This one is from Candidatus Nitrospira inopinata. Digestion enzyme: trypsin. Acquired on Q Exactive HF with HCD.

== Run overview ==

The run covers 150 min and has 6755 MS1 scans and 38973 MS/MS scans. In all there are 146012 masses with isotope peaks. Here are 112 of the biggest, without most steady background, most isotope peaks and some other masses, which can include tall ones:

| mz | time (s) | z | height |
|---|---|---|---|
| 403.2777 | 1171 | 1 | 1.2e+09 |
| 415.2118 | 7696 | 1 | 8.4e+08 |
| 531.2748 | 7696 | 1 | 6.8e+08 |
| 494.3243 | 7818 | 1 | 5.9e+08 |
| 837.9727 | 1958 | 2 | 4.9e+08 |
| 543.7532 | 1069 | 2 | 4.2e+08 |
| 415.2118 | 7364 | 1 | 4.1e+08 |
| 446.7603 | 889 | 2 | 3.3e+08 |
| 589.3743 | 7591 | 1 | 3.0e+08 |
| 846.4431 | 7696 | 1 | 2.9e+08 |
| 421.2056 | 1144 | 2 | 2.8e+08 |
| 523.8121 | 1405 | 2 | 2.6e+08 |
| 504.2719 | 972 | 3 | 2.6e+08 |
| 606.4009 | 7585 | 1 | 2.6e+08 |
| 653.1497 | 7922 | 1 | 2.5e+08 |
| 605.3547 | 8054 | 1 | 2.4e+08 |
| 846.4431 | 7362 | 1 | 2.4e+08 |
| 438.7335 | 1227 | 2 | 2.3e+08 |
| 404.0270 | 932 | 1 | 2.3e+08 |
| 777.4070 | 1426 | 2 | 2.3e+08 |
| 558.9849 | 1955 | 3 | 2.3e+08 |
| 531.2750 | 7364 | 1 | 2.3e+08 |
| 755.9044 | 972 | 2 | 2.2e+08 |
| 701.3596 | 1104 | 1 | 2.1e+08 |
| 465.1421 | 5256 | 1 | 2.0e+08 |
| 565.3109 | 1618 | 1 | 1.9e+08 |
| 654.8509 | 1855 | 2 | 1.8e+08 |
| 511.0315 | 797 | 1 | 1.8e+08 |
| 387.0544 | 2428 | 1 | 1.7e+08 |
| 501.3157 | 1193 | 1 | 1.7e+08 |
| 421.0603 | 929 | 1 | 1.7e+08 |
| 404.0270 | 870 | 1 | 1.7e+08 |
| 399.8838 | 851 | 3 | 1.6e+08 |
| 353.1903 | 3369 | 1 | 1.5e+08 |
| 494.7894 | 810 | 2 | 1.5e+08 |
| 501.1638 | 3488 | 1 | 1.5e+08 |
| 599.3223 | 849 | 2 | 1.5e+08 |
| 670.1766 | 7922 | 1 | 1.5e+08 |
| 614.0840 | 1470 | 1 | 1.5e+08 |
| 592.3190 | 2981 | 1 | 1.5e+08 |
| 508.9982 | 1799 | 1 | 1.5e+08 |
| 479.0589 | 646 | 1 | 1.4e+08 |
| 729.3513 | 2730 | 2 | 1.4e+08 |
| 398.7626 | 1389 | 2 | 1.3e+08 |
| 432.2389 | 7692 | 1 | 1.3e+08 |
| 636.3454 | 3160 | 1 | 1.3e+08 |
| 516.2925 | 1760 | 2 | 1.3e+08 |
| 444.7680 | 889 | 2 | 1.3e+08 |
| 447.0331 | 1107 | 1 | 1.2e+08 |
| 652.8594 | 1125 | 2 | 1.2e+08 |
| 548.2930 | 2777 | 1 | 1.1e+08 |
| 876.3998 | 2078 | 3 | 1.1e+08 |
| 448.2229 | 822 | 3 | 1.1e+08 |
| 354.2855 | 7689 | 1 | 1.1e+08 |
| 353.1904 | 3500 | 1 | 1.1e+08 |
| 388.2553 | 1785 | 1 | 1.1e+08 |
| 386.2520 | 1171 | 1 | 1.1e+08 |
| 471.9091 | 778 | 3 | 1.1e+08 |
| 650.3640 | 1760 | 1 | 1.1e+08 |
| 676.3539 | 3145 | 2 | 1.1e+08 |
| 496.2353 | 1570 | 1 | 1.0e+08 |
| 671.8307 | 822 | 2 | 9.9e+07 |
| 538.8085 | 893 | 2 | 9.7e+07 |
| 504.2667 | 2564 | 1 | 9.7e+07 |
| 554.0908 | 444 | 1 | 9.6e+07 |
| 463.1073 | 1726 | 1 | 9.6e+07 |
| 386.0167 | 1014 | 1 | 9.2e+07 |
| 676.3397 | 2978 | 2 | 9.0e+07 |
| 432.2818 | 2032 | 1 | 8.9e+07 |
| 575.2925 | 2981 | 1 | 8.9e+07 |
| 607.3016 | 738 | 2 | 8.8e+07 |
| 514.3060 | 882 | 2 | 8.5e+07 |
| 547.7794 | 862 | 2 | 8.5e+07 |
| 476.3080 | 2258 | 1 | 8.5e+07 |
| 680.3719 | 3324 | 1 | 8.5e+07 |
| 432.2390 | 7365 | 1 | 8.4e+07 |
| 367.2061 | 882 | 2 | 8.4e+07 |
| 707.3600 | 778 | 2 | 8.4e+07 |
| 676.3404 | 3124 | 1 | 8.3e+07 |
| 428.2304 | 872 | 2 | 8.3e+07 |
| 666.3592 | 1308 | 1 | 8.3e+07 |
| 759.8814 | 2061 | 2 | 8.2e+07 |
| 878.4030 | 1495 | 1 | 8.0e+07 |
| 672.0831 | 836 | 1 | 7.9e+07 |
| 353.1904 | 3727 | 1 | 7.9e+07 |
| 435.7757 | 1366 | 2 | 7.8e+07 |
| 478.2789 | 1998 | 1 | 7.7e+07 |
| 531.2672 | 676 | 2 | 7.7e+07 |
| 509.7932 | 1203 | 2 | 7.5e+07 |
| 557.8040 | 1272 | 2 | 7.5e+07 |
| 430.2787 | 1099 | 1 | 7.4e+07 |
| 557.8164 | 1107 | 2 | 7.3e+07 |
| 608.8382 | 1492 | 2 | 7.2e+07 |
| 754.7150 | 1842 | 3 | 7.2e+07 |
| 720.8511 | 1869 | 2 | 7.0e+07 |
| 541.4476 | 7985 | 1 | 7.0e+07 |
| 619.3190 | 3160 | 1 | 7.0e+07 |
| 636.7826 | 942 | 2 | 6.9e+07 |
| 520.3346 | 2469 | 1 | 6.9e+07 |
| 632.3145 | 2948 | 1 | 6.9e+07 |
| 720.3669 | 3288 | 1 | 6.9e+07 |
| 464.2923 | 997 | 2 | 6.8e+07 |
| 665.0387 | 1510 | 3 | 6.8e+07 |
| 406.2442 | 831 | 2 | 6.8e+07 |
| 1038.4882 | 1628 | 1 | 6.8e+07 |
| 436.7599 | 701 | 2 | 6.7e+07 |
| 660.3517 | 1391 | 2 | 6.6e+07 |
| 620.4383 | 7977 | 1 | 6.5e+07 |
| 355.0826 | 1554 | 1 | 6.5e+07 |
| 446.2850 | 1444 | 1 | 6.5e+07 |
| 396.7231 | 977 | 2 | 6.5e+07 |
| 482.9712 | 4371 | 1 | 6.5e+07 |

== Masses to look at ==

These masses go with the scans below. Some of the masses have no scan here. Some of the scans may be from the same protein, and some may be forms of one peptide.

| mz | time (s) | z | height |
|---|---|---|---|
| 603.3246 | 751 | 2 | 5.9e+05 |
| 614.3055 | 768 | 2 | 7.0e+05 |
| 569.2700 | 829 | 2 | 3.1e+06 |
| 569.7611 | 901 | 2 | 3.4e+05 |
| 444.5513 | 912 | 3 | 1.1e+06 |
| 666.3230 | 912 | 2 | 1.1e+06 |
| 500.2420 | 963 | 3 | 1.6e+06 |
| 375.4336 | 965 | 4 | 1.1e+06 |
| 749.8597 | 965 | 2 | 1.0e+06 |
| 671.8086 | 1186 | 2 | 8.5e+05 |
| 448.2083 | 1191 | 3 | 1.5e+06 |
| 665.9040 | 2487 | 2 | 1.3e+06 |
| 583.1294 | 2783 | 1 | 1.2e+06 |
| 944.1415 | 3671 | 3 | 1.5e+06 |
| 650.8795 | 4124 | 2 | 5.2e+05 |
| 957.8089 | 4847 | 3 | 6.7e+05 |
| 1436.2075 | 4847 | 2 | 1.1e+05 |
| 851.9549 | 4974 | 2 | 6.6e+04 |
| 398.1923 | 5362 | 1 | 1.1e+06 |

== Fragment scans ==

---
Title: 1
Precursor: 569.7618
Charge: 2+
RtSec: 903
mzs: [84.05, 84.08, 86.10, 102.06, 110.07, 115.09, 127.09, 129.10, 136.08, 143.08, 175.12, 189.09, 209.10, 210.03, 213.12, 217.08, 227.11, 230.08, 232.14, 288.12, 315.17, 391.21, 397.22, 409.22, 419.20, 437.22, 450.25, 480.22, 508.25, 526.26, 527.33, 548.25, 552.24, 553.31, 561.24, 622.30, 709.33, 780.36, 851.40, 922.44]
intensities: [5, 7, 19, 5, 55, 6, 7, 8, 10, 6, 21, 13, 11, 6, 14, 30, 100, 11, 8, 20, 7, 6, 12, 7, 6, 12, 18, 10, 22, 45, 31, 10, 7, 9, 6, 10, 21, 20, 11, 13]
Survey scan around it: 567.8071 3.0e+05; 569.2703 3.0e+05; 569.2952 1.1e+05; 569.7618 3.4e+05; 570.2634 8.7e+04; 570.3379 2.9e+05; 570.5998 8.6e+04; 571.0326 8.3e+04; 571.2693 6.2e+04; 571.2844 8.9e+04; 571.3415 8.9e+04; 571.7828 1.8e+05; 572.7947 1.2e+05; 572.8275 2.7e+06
Assigned peaks:
imm(E-H2O)	84.05
imm(E)	102.06
y1	175.12
a2	189.09
b2	217.08
y2	232.14
b3	288.12
y4	450.25
y5-NH3	548.25
y6	622.30
y7	709.33
y8	780.36
y9	851.40
y10	922.44
Match: SEAAASGN(deam)AFGR (0.98)
Protein: Alpha/beta hydrolase (NITINOP_0059, A0A0S4KKT2, Candidatus Nitrospira)

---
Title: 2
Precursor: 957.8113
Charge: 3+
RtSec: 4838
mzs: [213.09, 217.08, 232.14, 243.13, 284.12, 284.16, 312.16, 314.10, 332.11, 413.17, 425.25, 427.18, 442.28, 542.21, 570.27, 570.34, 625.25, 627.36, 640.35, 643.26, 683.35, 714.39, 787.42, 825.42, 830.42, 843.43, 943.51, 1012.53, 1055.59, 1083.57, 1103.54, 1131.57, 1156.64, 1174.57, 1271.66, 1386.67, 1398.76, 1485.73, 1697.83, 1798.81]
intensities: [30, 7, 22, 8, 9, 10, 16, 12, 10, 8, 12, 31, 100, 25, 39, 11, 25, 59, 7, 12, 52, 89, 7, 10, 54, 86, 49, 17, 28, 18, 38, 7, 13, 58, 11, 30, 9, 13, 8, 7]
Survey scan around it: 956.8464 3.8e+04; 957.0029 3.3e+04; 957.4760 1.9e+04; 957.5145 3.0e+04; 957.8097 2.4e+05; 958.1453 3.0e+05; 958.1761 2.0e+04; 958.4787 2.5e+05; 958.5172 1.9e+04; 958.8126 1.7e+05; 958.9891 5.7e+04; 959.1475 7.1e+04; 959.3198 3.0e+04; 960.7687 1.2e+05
Assigned peaks:
PD internal	213.09
DT internal	217.08
y2	232.14
LE internal	243.13
APD internal	284.12
PDV internal	312.16
DDT-H2O internal	314.10
DDT internal	332.11
y4-NH3	425.25
PDVD internal	427.18
y4	442.28
PDVDD internal	542.21
b4	570.27
y5	570.34
y6	627.36
PDVDDT internal	643.26
b5	683.35
y7	714.39
y8-H2O	825.42
b6	830.42
y8	843.43
b7	943.51
y10	1055.59
b8	1103.54
y11	1156.64
b9	1174.57
y12	1271.66
b12	1485.73
y16	1697.83
b15-H2O	1798.81
Match: (carb)-IFEHIFLC(cam)APDVDDTVLESGQPLGR (0.90)
Protein: Alpha/beta hydrolase (NITINOP_0059, A0A0S4KKT2, Candidatus Nitrospira)

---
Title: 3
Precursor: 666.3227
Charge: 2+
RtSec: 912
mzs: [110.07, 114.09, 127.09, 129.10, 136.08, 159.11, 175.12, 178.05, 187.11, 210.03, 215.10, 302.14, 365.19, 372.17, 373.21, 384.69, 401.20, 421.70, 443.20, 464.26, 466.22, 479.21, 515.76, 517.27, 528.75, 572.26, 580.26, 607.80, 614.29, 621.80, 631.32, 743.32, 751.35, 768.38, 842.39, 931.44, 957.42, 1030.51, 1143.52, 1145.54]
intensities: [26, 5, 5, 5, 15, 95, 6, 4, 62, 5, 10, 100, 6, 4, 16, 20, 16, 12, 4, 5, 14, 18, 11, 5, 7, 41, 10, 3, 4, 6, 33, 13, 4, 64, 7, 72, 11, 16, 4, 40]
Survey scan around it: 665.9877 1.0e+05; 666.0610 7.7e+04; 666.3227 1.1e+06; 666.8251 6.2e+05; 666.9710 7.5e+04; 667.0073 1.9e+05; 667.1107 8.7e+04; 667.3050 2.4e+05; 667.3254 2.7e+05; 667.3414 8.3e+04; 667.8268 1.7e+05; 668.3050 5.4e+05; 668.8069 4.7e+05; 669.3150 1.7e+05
Assigned peaks:
imm(H)	110.07
imm(Y)	136.08
a2	159.11
b2	187.11
VD internal	215.10
b3	302.14
a4	373.21
y7(2+)	384.69
b4	401.20
NRGD internal	443.20
y8(2+)	466.22
y9(2+)	515.76
y5	517.27
b10(2+)	572.26
y6-NH3	614.29
b11(2+)	621.80
y6	631.32
y7-NH3	751.35
y7	768.38
y8	931.44
y9	1030.51
b10	1143.52
y10	1145.54
Match: SVDVYHNRGDVA (0.99)
Protein: Alpha/beta hydrolase (NITINOP_0059, A0A0S4KKT2, Candidatus Nitrospira)

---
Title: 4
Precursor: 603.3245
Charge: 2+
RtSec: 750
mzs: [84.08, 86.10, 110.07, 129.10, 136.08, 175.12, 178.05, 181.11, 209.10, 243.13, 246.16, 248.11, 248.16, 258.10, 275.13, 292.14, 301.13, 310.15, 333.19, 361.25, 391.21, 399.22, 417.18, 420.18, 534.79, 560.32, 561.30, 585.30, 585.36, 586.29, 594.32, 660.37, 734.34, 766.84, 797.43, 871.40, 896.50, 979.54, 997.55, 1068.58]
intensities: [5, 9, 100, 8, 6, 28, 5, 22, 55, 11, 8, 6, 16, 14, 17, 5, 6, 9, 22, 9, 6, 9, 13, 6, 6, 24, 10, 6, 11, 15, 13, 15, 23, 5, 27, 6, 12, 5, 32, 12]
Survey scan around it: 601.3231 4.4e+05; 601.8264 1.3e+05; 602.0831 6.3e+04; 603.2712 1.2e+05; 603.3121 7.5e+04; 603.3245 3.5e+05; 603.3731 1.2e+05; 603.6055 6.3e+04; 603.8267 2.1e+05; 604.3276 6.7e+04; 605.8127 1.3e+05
Assigned peaks:
imm(L/I)	86.10
imm(H)	110.07
y1	175.12
a2	181.11
b2	209.10
b3-H2O	292.14
b3	310.15
y3	333.19
b4-H2O	391.21
y7(2+)	399.22
y10(2+)	534.79
y5	561.30
precursor-H2O(2+)	594.32
y6	660.37
y7	797.43
y8	896.50
y9-H2O	979.54
y9	997.55
y10	1068.58
Match: HATVHVLDASR (0.99)
Protein: Methionine synthase (metH, A0A0S4KU67, Candidatus Nitrospira)

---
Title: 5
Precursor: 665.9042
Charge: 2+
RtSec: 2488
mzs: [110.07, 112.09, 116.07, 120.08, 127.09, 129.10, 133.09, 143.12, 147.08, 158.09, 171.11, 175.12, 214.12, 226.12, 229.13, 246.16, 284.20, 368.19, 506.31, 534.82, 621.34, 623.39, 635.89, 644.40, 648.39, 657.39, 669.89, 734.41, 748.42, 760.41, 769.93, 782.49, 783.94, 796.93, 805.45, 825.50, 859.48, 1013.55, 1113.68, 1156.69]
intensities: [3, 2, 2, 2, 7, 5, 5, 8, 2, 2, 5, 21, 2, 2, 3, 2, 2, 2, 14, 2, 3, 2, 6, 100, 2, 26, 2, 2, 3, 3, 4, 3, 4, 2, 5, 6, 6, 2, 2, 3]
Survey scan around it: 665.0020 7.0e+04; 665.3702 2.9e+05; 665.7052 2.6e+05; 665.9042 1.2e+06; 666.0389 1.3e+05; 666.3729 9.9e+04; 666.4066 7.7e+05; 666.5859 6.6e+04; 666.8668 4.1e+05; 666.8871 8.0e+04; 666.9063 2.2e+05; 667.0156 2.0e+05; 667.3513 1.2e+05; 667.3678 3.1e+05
Assigned peaks:
imm(R-NH3)	112.09
imm(F)	120.08
a2	143.12
y1-NH3	158.09
b2	171.11
y1	175.12
y2-NH3	229.13
y2	246.16
b3	284.20
y4	506.31
b9-NH3(2+)	534.82
y5	621.34
precursor-NH3(2+)	657.39
y6-NH3	760.41
b7	825.50
y7-NH3	859.48
b10	1156.69
Match: GILK(carb)VRDFLAR (0.80); else (carb)-GILKVRDFLAR (0.10)
The fragments leave the site open.
Protein: Alpha/beta hydrolase (NITINOP_0059, A0A0S4KKT2, Candidatus Nitrospira)

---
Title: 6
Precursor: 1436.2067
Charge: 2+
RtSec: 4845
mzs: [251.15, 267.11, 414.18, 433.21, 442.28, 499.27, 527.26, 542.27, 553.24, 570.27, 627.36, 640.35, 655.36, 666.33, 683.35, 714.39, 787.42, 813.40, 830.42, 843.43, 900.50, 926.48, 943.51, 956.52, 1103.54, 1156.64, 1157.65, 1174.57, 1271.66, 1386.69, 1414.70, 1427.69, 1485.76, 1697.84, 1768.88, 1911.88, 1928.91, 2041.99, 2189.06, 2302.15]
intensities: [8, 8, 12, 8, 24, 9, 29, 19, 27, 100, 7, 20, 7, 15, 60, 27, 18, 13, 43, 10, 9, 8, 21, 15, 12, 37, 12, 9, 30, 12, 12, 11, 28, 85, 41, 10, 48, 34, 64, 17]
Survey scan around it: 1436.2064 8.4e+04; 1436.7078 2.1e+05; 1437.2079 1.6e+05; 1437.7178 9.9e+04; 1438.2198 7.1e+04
Same neutral mass as scan 2, in a different charge state and at about the same time. The peaks in common include scan 2's b9, y4, y6, y7, y8, y11, y12 and y16.
Assigned peaks:
HI internal	251.15
EH internal	267.11
FEH internal	414.18
b3	433.21
y4	442.28
FEHI internal	527.26
a4	542.27
b4	570.27
y6	627.36
a5	655.36
b5	683.35
y7	714.39
b6	830.42
y8	843.43
b7	943.51
y9	956.52
b8	1103.54
y11	1156.64
b9	1174.57
y12	1271.66
y13	1386.69
precursor-NH3(2+)	1427.69
y14	1485.76
y16	1697.84
y17	1768.88
y18-NH3	1911.88
y18	1928.91
y19	2041.99
y20	2189.06
y21	2302.15
Match: (carb)-IFEHIFLC(cam)APDVDDTVLESGQPLGR (0.90)
Protein: Alpha/beta hydrolase (NITINOP_0059, A0A0S4KKT2, Candidatus Nitrospira)

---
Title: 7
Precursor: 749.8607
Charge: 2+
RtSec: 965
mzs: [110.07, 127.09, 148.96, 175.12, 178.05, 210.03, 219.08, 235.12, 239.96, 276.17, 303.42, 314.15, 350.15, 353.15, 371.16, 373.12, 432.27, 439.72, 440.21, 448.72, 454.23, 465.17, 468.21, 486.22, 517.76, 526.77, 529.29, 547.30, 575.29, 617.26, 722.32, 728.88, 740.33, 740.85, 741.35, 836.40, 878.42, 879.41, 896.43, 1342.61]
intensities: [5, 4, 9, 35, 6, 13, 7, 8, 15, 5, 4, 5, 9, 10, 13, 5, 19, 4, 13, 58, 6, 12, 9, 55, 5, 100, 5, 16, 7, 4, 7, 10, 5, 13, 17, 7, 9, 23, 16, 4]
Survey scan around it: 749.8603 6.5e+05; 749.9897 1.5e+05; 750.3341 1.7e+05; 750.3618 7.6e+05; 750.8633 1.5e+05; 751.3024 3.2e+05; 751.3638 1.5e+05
Assigned peaks:
imm(H)	110.07
y1	175.12
b2	219.08
PH internal	235.12
b3-H2O	314.15
PHD internal	350.15
y3	432.27
y7-H2O(2+)	439.72
y7-NH3(2+)	440.21
y7(2+)	448.72
PHDD internal	465.17
y9-H2O(2+)	517.76
y9(2+)	526.77
y4-H2O	529.29
y4	547.30
PHDDTR internal	722.32
precursor-H2O(2+)	740.85
precursor-NH3(2+)	741.35
y7-H2O	878.42
y7-NH3	879.41
y7	896.43
Match: MSIDGVPHDDTRR (0.99)
Protein: Alpha/beta hydrolase (NITINOP_0059, A0A0S4KKT2, Candidatus Nitrospira)

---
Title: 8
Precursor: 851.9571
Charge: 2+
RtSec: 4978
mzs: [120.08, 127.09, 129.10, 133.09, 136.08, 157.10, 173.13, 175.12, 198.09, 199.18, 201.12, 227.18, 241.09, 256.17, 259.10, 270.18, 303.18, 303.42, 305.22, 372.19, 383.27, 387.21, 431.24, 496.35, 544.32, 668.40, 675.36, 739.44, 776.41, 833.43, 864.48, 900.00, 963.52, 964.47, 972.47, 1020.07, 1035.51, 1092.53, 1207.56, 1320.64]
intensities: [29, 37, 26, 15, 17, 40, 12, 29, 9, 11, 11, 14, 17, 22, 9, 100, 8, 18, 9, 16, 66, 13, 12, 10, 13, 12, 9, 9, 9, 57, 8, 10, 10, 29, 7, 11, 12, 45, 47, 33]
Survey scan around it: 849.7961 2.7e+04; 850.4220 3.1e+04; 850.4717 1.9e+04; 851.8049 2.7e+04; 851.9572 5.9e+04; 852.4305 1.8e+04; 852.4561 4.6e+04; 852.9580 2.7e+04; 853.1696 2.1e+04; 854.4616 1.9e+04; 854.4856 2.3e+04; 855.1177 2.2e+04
Assigned peaks:
a1	129.10
b1	157.10
y1	175.12
LI-CO internal	199.18
LI internal	227.18
b2	270.18
y2	303.18
b3	383.27
y3	431.24
b4	496.35
y4	544.32
b6	668.40
y5	675.36
b7	739.44
y6	776.41
y7	833.43
y8	964.47
y9	1035.51
y10	1092.53
y11	1207.56
y12	1320.64
Match: (carb)-ILILDGAMGTMIQQR (0.90)
Protein: Methionine synthase (metH, A0A0S4KU67, Candidatus Nitrospira)

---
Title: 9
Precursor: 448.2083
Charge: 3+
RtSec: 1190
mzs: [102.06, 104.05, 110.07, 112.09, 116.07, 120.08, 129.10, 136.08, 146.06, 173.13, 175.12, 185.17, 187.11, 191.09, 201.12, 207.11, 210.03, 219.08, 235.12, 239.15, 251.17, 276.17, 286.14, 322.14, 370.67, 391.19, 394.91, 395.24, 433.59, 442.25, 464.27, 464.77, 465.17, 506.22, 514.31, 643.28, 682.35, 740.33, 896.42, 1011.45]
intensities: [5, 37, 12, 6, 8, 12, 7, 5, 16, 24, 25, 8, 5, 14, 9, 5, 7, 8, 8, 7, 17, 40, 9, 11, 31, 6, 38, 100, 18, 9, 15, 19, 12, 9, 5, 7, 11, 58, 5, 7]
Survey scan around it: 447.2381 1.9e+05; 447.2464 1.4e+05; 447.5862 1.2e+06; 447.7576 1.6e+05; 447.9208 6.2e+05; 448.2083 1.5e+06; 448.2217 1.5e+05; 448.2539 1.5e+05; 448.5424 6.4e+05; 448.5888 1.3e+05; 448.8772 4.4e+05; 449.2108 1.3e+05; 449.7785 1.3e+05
Compared with scan 7, this peptide measures about 156.10 Da lighter. The peaks in common include that scan's b2 and y1. Shifted by that mass, divided by the ion's charge: that scan's y3 to 276.17 (y2 here), y4 to 391.19 (y3 here), y7 to 740.33 (y6 here), y7(2+) to 370.67 (y6(2+) here).
Assigned peaks:
imm(M)	104.05
imm(H)	110.07
imm(R-NH3)	112.09
SI-CO internal	173.13
y1	175.12
a2	191.09
SI internal	201.12
b2	219.08
PH internal	235.12
y2	276.17
IDG internal	286.14
y5(2+)	322.14
y6(2+)	370.67
y3	391.19
PHDD internal	465.17
y4	506.22
y5	643.28
y6	740.33
y8	896.42
y9	1011.45
Match: MSIDGVPHDDTR (0.99)
Protein: Alpha/beta hydrolase (NITINOP_0059, A0A0S4KKT2, Candidatus Nitrospira)

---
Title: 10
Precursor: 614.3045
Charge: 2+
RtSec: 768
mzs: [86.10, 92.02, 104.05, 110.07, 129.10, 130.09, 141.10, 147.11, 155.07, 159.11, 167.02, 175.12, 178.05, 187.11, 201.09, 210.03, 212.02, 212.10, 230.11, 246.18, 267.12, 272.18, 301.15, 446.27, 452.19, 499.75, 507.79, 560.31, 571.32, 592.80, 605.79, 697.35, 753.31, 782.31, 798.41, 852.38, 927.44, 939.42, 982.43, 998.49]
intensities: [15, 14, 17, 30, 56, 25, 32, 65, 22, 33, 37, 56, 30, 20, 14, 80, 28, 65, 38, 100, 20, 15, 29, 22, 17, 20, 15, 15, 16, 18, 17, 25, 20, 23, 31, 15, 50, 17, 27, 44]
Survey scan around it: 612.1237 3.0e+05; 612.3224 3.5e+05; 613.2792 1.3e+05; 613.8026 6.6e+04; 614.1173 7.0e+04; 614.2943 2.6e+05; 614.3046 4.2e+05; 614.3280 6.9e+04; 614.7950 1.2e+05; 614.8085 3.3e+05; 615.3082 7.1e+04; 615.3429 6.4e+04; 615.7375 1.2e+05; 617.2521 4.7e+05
Assigned peaks:
imm(H)	110.07
y1-H2O	129.10
y1-NH3	130.09
y1	147.11
AE internal	201.09
b2-H2O	212.10
b2	230.11
y2	246.18
b3	301.15
HQAD internal	452.19
y9(2+)	499.75
y5	560.31
precursor-NH3(2+)	605.79
y7	798.41
b9	982.43
y9	998.49
Match: (carb)-SVAETHQADVK (0.85)
Protein: Alpha/beta hydrolase (NITINOP_0059, A0A0S4KKT2, Candidatus Nitrospira)

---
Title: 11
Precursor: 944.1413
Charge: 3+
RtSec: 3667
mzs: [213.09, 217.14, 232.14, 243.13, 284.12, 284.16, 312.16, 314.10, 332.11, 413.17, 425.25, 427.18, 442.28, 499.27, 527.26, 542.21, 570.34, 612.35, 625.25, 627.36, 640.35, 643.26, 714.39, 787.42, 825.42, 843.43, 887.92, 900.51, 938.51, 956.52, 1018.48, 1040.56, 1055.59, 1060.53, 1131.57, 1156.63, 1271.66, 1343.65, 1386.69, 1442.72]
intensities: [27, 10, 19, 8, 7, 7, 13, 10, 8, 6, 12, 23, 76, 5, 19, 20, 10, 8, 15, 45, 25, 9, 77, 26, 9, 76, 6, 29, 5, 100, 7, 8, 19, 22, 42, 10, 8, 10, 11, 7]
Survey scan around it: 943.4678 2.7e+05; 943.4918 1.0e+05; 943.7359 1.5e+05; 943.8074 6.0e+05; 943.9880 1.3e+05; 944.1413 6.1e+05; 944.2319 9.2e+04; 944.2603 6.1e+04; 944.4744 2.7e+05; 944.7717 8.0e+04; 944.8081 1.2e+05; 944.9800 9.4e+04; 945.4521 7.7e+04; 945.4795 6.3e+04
Assigned peaks:
PD internal	213.09
y2	232.14
LE internal	243.13
APD internal	284.12
PDV internal	312.16
DDT-H2O internal	314.10
DDT internal	332.11
y4-NH3	425.25
PDVD internal	427.18
y4	442.28
a4	499.27
b4	527.26
PDVDD internal	542.21
y5	570.34
a5	612.35
y6	627.36
b5	640.35
PDVDDT internal	643.26
y7	714.39
b6	787.42
y8-H2O	825.42
y8	843.43
y9-H2O	938.51
y9	956.52
y10	1055.59
b8	1060.53
b9	1131.57
y11	1156.63
y12	1271.66
b11	1343.65
y13	1386.69
b12	1442.72
Match: IFEHIFLC(cam)APDVDDTVLESGQPLGR via the M+2 peak (0.99)
Protein: Alpha/beta hydrolase (NITINOP_0059, A0A0S4KKT2, Candidatus Nitrospira)

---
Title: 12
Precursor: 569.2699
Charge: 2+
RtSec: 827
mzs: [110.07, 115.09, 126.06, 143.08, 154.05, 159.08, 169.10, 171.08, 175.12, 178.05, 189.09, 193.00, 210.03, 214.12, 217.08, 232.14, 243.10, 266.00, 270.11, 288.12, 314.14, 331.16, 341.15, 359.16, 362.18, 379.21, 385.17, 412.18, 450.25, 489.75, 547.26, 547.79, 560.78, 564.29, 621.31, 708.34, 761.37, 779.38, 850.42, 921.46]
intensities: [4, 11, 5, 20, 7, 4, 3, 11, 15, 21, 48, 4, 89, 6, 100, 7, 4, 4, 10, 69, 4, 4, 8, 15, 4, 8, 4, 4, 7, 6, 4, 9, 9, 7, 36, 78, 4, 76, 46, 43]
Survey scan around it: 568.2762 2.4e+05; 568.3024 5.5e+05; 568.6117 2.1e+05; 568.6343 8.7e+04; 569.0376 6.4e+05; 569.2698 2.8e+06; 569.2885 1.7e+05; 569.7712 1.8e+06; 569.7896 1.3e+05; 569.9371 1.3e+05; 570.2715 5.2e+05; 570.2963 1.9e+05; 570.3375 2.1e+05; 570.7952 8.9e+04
Against scan 1, the neutral mass is about 0.98 Da lighter. Recurring here: that scan's b2, b3, y1, y2 and y4. Moved by the same mass: that scan's y6 to 621.31, y7 to 708.34, y8 to 779.38, y9 to 850.42, y10 to 921.46.
Assigned peaks:
AA-CO internal	115.09
AA internal	143.08
AS internal	159.08
y1	175.12
a2	189.09
AAA internal	214.12
b2	217.08
y2	232.14
b3-H2O	270.11
b3	288.12
a4	331.16
b4-H2O	341.15
b4	359.16
y3-NH3	362.18
y3	379.21
b5-H2O	412.18
y4	450.25
y5-NH3	547.26
y5	564.29
y6	621.31
y7	708.34
y8-H2O	761.37
y8	779.38
y9	850.42
y10	921.46
Match: SEAAASGNAFGR (0.99)
Protein: Alpha/beta hydrolase (NITINOP_0059, A0A0S4KKT2, Candidatus Nitrospira)

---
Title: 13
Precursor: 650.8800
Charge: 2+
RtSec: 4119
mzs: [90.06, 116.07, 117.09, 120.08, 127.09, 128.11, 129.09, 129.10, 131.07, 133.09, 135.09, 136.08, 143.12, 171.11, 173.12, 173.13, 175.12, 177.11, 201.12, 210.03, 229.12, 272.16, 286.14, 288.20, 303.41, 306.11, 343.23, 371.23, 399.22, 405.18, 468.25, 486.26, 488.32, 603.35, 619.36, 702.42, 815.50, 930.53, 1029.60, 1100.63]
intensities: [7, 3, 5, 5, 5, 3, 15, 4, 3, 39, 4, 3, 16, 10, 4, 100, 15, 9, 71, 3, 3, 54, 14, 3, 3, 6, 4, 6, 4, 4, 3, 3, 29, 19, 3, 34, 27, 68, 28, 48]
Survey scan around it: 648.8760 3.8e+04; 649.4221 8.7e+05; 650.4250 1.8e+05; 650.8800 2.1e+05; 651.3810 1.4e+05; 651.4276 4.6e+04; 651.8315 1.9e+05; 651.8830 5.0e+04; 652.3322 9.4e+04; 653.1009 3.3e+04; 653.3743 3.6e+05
Assigned peaks: -
Match: unidentified

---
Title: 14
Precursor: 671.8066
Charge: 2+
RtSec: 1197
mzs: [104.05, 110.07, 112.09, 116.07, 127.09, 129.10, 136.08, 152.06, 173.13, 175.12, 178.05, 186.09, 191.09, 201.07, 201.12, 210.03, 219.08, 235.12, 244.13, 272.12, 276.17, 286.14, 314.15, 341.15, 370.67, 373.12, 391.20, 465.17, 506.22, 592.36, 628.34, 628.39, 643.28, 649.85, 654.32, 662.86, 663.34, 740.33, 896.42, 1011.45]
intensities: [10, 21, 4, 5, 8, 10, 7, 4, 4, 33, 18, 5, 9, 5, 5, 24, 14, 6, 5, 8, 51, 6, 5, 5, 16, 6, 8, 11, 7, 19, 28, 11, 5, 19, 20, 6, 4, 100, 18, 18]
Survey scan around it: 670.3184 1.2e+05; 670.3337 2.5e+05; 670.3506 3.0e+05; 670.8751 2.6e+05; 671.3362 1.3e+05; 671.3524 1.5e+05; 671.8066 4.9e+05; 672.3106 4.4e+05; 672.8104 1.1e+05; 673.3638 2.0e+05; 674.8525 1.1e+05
The same neutral mass as scan 9, in a different charge state and at about the same time. Recurring here: scan 9's y2, y3, y4, y5, y6, y6(2+), y8 and y9.
Assigned peaks:
imm(M)	104.05
imm(H)	110.07
imm(R-NH3)	112.09
SI-CO internal	173.13
y1	175.12
a2	191.09
b2-H2O	201.07
SI internal	201.12
b2	219.08
PH internal	235.12
DGV internal	272.12
y2	276.17
IDG internal	286.14
b3-H2O	314.15
y6(2+)	370.67
y3	391.20
PHDD internal	465.17
y4	506.22
y5	643.28
y6	740.33
y8	896.42
y9	1011.45
Match: MSIDGVPHDDTR (0.99)
Protein: Alpha/beta hydrolase (NITINOP_0059, A0A0S4KKT2, Candidatus Nitrospira)

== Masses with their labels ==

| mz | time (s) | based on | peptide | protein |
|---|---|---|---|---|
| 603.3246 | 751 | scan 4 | HATVHVLDASR | metH |
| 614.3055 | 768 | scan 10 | (carb)-SVAETHQADVK | Alpha/beta hydrolase (A0A0S4KKT2) |
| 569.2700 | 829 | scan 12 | SEAAASGNAFGR | Alpha/beta hydrolase (A0A0S4KKT2) |
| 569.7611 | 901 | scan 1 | SEAAASGN(deam)AFGR | Alpha/beta hydrolase (A0A0S4KKT2) |
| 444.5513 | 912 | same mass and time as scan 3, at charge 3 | SVDVYHNRGDVA | Alpha/beta hydrolase (A0A0S4KKT2) |
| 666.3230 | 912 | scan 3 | SVDVYHNRGDVA | Alpha/beta hydrolase (A0A0S4KKT2) |
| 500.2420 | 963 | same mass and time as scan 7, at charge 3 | MSIDGVPHDDTRR | Alpha/beta hydrolase (A0A0S4KKT2) |
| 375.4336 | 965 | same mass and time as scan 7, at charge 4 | MSIDGVPHDDTRR | Alpha/beta hydrolase (A0A0S4KKT2) |
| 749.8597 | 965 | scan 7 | MSIDGVPHDDTRR | Alpha/beta hydrolase (A0A0S4KKT2) |
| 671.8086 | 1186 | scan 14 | MSIDGVPHDDTR | Alpha/beta hydrolase (A0A0S4KKT2) |
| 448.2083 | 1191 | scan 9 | MSIDGVPHDDTR | Alpha/beta hydrolase (A0A0S4KKT2) |
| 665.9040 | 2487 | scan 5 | GILK(carb)VRDFLAR (site uncertain) | Alpha/beta hydrolase (A0A0S4KKT2) |
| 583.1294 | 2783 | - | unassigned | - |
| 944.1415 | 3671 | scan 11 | IFEHIFLC(cam)APDVDDTVLESGQPLGR via the M+2 peak | Alpha/beta hydrolase (A0A0S4KKT2) |
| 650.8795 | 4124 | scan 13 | unassigned | - |
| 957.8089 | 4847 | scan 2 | (carb)-IFEHIFLC(cam)APDVDDTVLESGQPLGR | Alpha/beta hydrolase (A0A0S4KKT2) |
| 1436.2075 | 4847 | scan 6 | (carb)-IFEHIFLC(cam)APDVDDTVLESGQPLGR | Alpha/beta hydrolase (A0A0S4KKT2) |
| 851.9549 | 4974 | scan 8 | (carb)-ILILDGAMGTMIQQR | metH |
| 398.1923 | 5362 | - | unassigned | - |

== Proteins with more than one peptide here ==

- Scans 1, 2, 3, 5, 6, 7, 9, 10, 11, 12 and 14: 7 peptides of Alpha/beta hydrolase (NITINOP_0059, A0A0S4KKT2, Candidatus Nitrospira). These scans cover residues 93-103, 184-206, 250-274, 281-292 and 350-362 of its 379 residues.
- Scans 4 and 8: 2 peptides of Methionine synthase (metH, A0A0S4KU67, Candidatus Nitrospira). These scans cover residues 20-34 and 859-869 of its 1234 residues.